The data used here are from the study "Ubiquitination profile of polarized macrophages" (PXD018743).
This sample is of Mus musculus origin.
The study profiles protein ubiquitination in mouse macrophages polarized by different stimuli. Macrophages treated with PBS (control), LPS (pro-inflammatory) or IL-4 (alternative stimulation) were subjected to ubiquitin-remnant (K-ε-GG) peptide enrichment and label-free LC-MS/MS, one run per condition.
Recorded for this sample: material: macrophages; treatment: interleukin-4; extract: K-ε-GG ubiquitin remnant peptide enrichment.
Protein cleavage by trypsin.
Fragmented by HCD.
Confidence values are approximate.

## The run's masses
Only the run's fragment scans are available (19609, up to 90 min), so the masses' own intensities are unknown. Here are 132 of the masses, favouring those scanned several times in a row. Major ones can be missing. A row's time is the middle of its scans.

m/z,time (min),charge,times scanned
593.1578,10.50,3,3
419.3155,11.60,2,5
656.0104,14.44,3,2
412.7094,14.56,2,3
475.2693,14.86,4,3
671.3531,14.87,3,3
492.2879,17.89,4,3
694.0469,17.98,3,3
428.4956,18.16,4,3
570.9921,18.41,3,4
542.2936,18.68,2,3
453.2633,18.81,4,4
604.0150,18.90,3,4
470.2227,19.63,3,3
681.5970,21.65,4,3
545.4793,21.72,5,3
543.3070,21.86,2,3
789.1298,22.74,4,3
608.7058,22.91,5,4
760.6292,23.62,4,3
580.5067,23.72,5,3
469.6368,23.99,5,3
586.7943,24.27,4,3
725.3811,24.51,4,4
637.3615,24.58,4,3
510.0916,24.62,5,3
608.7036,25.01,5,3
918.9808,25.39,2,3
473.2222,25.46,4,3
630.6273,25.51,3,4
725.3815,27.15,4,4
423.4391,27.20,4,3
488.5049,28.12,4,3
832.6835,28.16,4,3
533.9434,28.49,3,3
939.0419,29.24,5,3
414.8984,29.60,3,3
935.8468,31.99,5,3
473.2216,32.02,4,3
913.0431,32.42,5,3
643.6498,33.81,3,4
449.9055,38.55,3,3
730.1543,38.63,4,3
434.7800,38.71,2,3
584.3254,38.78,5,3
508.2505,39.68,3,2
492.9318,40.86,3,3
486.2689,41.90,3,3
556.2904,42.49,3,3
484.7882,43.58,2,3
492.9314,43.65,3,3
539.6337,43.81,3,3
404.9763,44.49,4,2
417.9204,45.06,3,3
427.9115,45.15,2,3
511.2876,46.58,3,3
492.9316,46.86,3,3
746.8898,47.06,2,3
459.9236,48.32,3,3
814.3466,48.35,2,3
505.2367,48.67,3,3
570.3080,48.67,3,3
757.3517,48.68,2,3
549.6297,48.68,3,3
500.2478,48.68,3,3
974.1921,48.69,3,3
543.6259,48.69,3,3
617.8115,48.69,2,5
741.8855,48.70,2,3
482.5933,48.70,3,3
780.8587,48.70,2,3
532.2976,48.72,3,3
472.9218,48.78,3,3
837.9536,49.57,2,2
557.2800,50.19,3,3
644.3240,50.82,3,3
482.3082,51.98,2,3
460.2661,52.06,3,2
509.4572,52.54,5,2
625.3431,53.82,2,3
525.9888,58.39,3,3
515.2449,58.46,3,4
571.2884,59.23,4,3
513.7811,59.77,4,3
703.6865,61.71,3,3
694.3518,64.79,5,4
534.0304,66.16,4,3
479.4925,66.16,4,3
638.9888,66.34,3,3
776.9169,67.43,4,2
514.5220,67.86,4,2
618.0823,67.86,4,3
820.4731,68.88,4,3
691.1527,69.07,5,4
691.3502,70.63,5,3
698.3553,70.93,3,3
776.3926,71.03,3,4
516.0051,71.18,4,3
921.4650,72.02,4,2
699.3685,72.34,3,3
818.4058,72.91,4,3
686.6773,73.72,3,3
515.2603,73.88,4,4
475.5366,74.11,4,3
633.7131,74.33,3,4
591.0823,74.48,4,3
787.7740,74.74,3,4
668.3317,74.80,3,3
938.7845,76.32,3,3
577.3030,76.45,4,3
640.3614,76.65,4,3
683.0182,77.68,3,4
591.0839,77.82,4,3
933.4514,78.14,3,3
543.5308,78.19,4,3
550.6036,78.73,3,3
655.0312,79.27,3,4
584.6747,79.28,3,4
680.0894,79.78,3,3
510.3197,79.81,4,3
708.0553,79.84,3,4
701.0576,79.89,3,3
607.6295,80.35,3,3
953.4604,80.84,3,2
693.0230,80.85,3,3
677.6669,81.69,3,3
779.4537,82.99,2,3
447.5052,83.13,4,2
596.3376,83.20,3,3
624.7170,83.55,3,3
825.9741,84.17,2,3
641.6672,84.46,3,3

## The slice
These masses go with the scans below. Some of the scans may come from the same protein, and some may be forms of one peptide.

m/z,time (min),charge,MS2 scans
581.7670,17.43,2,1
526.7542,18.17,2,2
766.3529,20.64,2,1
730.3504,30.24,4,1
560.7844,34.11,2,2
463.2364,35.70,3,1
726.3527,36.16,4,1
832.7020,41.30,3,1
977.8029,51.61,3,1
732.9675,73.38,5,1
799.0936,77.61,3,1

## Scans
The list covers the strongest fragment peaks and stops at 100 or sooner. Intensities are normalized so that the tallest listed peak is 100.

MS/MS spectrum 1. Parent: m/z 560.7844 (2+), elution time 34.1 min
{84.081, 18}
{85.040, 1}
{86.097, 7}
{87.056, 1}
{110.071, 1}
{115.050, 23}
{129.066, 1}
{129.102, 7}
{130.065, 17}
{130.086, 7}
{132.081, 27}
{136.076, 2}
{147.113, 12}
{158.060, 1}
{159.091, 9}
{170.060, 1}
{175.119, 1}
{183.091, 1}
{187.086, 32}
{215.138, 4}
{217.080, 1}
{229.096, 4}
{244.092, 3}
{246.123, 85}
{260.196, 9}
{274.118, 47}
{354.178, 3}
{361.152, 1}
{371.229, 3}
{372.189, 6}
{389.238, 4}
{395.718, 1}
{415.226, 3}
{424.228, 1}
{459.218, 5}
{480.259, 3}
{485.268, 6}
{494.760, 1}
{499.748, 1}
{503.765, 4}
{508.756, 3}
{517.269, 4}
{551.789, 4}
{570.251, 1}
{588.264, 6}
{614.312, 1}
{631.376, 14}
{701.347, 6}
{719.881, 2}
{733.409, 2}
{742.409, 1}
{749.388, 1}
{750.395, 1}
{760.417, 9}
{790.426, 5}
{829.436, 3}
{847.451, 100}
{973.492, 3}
Possible identities:
* SWSEK(+114.04)ELK - 99%
Annotation: 84.081: immonium K-NH3 | 86.097: immonium L/I | 129.102: y1-H2O | 130.086: y1-NH3 | 147.113: y1 | 159.091: immonium W | 217.080: int(SE) | 246.123: a2 | 260.196: y2 | 274.118: b2 | 354.178: int(EK(+114.04)-H2O) | 361.152: b3 | 371.229: y3-H2O | 372.189: int(EK(+114.04)) | 389.238: y3 | 415.226: y6-H2O++ | 424.228: y6++ | 459.218: int(SEK(+114.04)) | 485.268: int(K(+114.04)EL) | 508.756: y7-NH3++ | 517.269: y7++ | 588.264: int(SEK(+114.04)E) | 614.312: int(EK(+114.04)EL) | 631.376: y4 | 742.409: y5-H2O | 760.417: y5 | 829.436: y6-H2O | 847.451: y6

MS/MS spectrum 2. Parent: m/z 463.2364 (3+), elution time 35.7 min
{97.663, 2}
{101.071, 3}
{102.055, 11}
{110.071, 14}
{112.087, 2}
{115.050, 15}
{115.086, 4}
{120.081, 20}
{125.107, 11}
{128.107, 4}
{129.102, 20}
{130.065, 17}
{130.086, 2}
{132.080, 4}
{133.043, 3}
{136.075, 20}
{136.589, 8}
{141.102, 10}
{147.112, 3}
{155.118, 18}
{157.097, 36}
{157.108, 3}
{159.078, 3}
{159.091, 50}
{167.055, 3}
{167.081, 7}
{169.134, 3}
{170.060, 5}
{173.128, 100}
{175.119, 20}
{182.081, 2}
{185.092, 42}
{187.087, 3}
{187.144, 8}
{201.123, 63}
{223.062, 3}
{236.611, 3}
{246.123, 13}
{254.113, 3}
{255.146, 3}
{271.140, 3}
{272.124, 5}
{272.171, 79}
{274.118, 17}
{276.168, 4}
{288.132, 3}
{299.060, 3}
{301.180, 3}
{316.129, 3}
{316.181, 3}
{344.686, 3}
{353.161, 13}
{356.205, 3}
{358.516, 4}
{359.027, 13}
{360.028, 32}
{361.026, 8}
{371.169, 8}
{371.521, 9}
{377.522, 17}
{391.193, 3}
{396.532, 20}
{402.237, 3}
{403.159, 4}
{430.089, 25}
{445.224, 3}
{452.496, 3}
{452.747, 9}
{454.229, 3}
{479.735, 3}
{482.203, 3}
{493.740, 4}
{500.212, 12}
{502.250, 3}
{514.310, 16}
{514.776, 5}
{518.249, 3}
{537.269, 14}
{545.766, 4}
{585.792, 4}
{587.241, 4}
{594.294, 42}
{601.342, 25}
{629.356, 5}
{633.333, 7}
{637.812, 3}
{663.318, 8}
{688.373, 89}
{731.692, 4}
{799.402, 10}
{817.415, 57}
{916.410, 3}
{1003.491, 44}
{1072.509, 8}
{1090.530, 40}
Possible identities:
* LSPSWESSK(+114.04)PR - 99%
Annotation: 102.055: immonium E | 112.087: immonium R-NH3 | 136.589: y2++ | 157.097: int(SP-CO) | 157.108: y1-H2O | 159.091: immonium W | 167.081: int(SP-H2O) | 173.128: a2 | 175.119: y1 | 185.092: int(SP) | 201.123: b2 | 246.123: int(SW-CO) | 254.113: int(SPS-H2O) | 255.146: y2-NH3 | 272.124: int(SPS) | 272.171: y2 | 274.118: int(SW) | 288.132: int(WE-CO) | 316.129: int(WE) | 344.686: y5++ | 353.161: int(PSW-H2O) | 371.169: int(PSW) | 396.532: y9+++ | 403.159: int(SWE) | 493.740: y7-NH3++ | 500.212: int(PSWE) | 502.250: y7++ | 514.310: y3 | 545.766: y8++ | 594.294: y9++ | 601.342: y4 | 637.812: y10++ | 688.373: y5 | 799.402: y6-H2O | 817.415: y6 | 1003.491: y7 | 1072.509: y8-H2O | 1090.530: y8

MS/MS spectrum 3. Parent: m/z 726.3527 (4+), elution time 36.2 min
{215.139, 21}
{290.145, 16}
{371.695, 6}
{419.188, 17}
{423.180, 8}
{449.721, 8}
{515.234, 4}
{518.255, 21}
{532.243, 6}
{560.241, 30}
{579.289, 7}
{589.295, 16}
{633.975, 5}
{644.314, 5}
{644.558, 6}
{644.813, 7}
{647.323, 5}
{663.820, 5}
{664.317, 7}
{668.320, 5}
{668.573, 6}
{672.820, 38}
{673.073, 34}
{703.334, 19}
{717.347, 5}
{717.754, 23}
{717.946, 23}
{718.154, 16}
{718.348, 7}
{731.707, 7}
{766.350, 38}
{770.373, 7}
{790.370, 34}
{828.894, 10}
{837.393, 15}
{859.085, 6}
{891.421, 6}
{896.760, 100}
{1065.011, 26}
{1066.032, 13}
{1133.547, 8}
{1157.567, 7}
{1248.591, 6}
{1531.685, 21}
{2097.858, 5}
Possible identities:
* TLPGMHHPIQMKPADSEK(+114.04)SNAVEDR - 90%
Annotation: 215.139: b2 | 290.145: y2 | 419.188: y3 | 423.180: int(PGMH) | 518.255: y4 | 560.241: int(PGMHH) | 589.295: y5 | 672.820: y23++++ | 673.073: y23++++ isotope | 703.334: y6 | 766.350: y13++ | 790.370: y7 | 896.760: y23+++ | 1065.011: y18++ | 1133.547: y19++ | 1157.567: b20++ | 1248.591: y10 | 1531.685: y13

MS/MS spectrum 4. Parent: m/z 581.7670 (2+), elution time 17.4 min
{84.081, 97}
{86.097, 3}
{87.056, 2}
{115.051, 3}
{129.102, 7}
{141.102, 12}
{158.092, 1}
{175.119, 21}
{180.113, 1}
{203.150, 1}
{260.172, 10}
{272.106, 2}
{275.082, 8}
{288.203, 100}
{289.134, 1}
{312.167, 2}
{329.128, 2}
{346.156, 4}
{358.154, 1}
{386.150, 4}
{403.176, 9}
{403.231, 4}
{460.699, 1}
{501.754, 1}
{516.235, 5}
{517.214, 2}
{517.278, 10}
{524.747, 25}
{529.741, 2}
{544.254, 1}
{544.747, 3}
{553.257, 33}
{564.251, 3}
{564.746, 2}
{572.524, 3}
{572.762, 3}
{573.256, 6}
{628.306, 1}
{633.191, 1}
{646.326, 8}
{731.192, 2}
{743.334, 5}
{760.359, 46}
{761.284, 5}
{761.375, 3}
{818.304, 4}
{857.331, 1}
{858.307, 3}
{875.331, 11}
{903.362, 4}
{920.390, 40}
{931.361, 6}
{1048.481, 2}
Possible identities:
* K(+114.04)C(+57.02)NENDIR - 99%
Annotation: 86.097: immonium L/I | 87.056: immonium N | 158.092: y1-NH3 | 175.119: y1 | 275.082: int(C(+57.02)N) | 288.203: y2 | 386.150: b2-NH3 | 403.176: b2 | 403.231: y3 | 460.699: y7++ | 517.214: b3 | 517.278: y4 | 572.762: prec-H2O++ | 573.256: prec-NH3++ | 628.306: y5-H2O | 743.334: y6-NH3 | 760.359: y6 | 858.307: b6-NH3 | 875.331: b6 | 903.362: y7-NH3 | 920.390: y7

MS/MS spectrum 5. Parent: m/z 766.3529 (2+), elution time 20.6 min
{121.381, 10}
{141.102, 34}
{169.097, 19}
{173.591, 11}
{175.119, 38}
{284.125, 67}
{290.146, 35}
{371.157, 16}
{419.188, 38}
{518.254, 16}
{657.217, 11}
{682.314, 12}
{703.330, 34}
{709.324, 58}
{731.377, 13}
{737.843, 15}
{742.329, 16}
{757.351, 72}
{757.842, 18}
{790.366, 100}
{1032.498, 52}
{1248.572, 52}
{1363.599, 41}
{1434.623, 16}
Compared with scan 3, the neutral mass is about 1370.69 Da lighter. Recurring here: that scan's y2, y3, y4, y6, y7 and y10.
Possible identities:
* PADSEK(+114.04)SNAVEDR - 99%
Annotation: 141.102: a2 | 169.097: b2 | 175.119: y1 | 284.125: b3 | 290.146: y2 | 371.157: b4 | 419.188: y3 | 518.254: y4 | 682.314: y11++ | 703.330: y6 | 709.324: y12-NH3++ | 742.329: b6 | 757.351: prec-H2O++ | 757.842: prec-NH3++ | 790.366: y7 | 1032.498: y8 | 1248.572: y10 | 1363.599: y11 | 1434.623: y12

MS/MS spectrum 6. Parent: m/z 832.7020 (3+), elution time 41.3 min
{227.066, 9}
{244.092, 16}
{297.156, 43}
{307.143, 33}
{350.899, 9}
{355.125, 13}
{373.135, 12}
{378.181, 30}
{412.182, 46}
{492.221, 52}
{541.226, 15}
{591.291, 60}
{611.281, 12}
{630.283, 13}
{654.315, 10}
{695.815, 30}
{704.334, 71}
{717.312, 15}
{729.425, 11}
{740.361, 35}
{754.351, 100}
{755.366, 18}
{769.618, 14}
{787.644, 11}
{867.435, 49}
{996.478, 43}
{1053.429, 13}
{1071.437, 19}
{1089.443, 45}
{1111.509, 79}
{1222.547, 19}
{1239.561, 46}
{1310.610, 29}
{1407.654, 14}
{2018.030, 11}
Possible identities:
* EDQSK(+114.04)GSGDAPAQDELYVNAC(+57.02)K - 99%
Annotation: 227.066: b2-H2O | 244.092: int(DQ) | 297.156: int(PAQ) | 307.143: y2 | 355.125: b3-H2O | 373.135: b3 | 378.181: y3 | 412.182: int(PAQD) | 492.221: y4 | 541.226: int(PAQDE) | 591.291: y5 | 611.281: y10-H2O++ | 695.815: y12-NH3++ | 704.334: y12++ | 754.351: y6 | 867.435: y7 | 996.478: y8 | 1071.437: b10-H2O | 1089.443: b10 | 1111.509: y9 | 1222.547: y10-NH3 | 1239.561: y10 | 1310.610: y11 | 1407.654: y12

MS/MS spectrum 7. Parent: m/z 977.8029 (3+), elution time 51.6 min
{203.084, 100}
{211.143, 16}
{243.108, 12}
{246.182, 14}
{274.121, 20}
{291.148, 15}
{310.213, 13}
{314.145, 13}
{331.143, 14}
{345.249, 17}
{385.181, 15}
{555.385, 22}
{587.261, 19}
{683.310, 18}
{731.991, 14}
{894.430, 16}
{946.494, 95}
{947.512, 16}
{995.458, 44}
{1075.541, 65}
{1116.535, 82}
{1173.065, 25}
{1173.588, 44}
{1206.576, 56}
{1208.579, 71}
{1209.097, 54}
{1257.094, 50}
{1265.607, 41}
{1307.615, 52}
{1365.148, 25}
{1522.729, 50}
Possible identities:
* AMAQNAIK(+114.04)AMHQSQTMEGC(+57.02)SSPIVVK - 99%
Annotation: 203.084: b2 | 211.143: int(PI) | 243.108: int(QN) | 246.182: y2 | 274.121: b3 | 310.213: int(PIV) | 314.145: int(AQN) | 331.143: int(MAQ) | 345.249: y3 | 385.181: int(AQNA) | 555.385: y5 | 587.261: b6 | 683.310: b7-NH3 | 894.430: y16++ | 946.494: y9 | 995.458: y18++ | 1075.541: y10 | 1116.535: y19++ | 1173.065: y20++ | 1206.576: y11 | 1208.579: y21++ | 1257.094: y22-NH3++ | 1265.607: y22++ | 1307.615: y12 | 1365.148: y24++ | 1522.729: y14

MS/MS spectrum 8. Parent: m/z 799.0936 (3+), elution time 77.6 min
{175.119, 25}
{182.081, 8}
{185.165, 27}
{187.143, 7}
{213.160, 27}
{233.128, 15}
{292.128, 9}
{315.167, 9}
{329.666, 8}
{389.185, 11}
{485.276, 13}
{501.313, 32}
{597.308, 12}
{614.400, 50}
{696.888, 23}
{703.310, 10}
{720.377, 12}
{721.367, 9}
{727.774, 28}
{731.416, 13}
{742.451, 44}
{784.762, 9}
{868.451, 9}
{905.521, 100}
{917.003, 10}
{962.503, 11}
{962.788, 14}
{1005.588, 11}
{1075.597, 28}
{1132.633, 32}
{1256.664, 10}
Possible identities:
* ELK(+114.04)ELFEPYGAVYQINVLR - 90%
Annotation: 175.119: y1 | 185.165: int(VL-CO) | 213.160: int(VL) | 292.128: int(YQ) | 389.185: int(PYGA) | 485.276: b3 | 501.313: y4 | 614.400: y5 | 696.888: y12++ | 742.451: y6 | 905.521: y7 | 1132.633: y10

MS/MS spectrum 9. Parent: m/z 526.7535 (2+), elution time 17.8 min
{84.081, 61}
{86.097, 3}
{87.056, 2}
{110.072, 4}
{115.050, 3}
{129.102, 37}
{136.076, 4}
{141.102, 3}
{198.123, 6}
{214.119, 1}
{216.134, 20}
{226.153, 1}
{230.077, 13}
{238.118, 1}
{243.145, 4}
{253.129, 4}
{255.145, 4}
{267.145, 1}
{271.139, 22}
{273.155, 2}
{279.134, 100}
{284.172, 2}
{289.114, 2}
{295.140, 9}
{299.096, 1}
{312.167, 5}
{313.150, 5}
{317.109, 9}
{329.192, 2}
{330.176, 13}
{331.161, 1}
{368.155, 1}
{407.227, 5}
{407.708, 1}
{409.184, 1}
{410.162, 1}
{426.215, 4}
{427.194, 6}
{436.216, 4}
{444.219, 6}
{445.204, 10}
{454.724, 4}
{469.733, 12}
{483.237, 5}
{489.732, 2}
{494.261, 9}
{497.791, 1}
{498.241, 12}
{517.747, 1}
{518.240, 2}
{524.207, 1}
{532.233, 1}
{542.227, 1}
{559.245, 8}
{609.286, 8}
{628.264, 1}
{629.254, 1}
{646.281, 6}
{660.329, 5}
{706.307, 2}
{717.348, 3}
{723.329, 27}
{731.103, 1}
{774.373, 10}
Possible identities:
* SK(+114.04)NDSKPY - 99%
Annotation: 84.081: immonium K-NH3 | 87.056: immonium N | 136.076: immonium Y | 198.123: int(SK-H2O) | 216.134: int(SK) | 226.153: int(KP) | 230.077: int(ND) | 279.134: y2 | 299.096: int(NDS-H2O) | 312.167: b2-H2O | 313.150: b2-NH3 | 317.109: int(NDS) | 330.176: b2 | 331.161: int(DSK) | 407.227: y3 | 427.194: b3-NH3 | 436.216: b7++ | 444.219: b3 | 445.204: int(NDSK) | 483.237: y7++ | 494.261: y4 | 517.747: prec-H2O++ | 518.240: prec-NH3++ | 559.245: b4 | 609.286: y5 | 628.264: b5-H2O | 629.254: b5-NH3 | 646.281: b5 | 706.307: y6-NH3 | 723.329: y6 | 774.373: b6

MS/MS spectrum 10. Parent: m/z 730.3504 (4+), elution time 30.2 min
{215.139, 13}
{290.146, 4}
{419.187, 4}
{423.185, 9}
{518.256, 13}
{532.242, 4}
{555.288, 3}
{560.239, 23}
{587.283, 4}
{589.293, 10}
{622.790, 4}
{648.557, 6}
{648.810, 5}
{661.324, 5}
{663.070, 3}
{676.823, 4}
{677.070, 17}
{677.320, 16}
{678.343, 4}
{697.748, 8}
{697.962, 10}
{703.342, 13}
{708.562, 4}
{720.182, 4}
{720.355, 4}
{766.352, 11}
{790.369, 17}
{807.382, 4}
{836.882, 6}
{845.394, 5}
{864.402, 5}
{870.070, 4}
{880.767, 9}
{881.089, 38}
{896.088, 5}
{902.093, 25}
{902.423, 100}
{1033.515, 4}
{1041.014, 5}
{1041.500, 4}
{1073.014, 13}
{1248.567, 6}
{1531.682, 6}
Compared with scan 3, the neutral mass is about 15.99 Da heavier. The peaks in common include scan 3's y3, y4, y5, y6, y7, y10, y13 and y13++. Moved by the same mass, divided by the ion's charge: scan 3's y18++ to 1073.014, y23+++ to 902.093, y23++++ to 676.823.
Possible identities:
* TLPGMHHPIQM(+15.99)KPADSEK(+114.04)SNAVEDR - 85%
* TLPGM(+15.99)HHPIQMKPADSEK(+114.04)SNAVEDR - 5%
Annotation (best match): 215.139: b2 | 290.146: y2 | 419.187: y3 | 518.256: y4 | 560.239: int(PGMHH) | 589.293: y5 | 676.823: y23++++ | 703.342: y6 | 766.352: y13++ | 790.369: y7 | 902.093: y23+++ | 1041.014: y18-CH4SO++ | 1073.014: y18++ | 1248.567: y10 | 1531.682: y13

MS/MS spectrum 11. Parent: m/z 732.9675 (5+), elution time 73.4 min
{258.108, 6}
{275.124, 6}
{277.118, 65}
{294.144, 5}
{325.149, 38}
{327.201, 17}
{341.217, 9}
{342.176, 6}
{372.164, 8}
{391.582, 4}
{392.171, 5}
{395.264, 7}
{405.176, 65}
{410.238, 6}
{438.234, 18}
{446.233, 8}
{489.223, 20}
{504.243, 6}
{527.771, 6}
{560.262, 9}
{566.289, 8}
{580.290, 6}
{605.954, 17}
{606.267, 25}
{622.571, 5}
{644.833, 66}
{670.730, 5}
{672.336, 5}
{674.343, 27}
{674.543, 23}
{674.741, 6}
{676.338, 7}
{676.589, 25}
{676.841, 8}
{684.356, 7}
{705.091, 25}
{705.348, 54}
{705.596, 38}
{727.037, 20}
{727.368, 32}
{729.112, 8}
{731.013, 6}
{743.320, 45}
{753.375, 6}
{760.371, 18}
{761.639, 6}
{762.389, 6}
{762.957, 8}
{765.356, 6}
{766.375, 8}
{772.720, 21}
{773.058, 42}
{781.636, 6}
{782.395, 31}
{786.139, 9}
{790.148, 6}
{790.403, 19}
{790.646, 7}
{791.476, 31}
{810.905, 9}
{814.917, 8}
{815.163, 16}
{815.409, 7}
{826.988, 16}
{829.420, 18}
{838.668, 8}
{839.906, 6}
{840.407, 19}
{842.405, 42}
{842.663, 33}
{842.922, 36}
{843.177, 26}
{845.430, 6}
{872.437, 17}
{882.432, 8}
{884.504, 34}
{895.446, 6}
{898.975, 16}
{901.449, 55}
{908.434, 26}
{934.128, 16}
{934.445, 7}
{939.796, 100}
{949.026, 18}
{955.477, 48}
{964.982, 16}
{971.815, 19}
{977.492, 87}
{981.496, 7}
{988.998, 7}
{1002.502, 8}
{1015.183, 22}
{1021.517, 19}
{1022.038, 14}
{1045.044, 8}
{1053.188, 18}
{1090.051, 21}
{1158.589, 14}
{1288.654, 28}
Possible identities:
* FEQVNLLDSEAVHHLIHDFQPHVIVHC(+57.02)AAER - 99%
Annotation: 258.108: int(EQ) | 275.124: int(HH) | 277.118: b2 | 327.201: int(VNL) | 341.217: int(NLL) | 342.176: int(QVN) | 372.164: y6++ | 405.176: b3 | 446.233: y4 | 504.243: b4 | 527.771: y9++ | 605.954: y15+++ | 606.267: y5 | 644.833: y11++ | 727.037: y18+++ | 727.368: y18+++ isotope | 743.320: y6 | 772.720: y19+++ | 773.058: y19+++ isotope | 782.395: y13++ | 829.420: y21+++ | 839.906: y14++ | 842.405: y7 | 872.437: y22+++ | 901.449: y23+++ | 908.434: y15++ | 939.796: y24+++ | 955.477: y8 | 964.982: y16++ | 977.492: y25+++ | 1015.183: y26+++ | 1021.517: y17++ | 1053.188: y27+++ | 1090.051: y18++ | 1158.589: y19++ | 1288.654: y11

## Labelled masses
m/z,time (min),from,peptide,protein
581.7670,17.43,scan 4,K(+114.04)C(+57.02)NENDIR,Celf2
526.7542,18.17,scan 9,SK(+114.04)NDSKPY,Celf2 (or a close relative)
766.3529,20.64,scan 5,PADSEK(+114.04)SNAVEDR,Celf2
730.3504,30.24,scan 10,TLPGMHHPIQM(+15.99)KPADSEK(+114.04)SNAVEDR (site uncertain),Celf2
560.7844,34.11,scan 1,SWSEK(+114.04)ELK,Celf2
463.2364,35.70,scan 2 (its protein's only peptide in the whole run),LSPSWESSK(+114.04)PR,Tgfbr2 (rests on one peptide)
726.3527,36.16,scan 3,TLPGMHHPIQMKPADSEK(+114.04)SNAVEDR,Celf2
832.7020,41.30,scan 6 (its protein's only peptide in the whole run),EDQSK(+114.04)GSGDAPAQDELYVNAC(+57.02)K,Milr1 (rests on one peptide)
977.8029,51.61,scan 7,AMAQNAIK(+114.04)AMHQSQTMEGC(+57.02)SSPIVVK,Celf2
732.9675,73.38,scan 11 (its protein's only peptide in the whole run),FEQVNLLDSEAVHHLIHDFQPHVIVHC(+57.02)AAER,Mat2b (rests on one peptide)
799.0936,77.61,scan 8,ELK(+114.04)ELFEPYGAVYQINVLR,Celf2

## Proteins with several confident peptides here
- Scans 1, 3, 4, 5, 7, 8, 9 and 10: 7 peptides of CUGBP Elav-like family member 2 (Celf2, Q9Z0H4). These scans cover residues 50-73, 108-132, 142-149, 183-208 and 501-508 of its 508 residues. 1 of the peptides could also come from a close relative.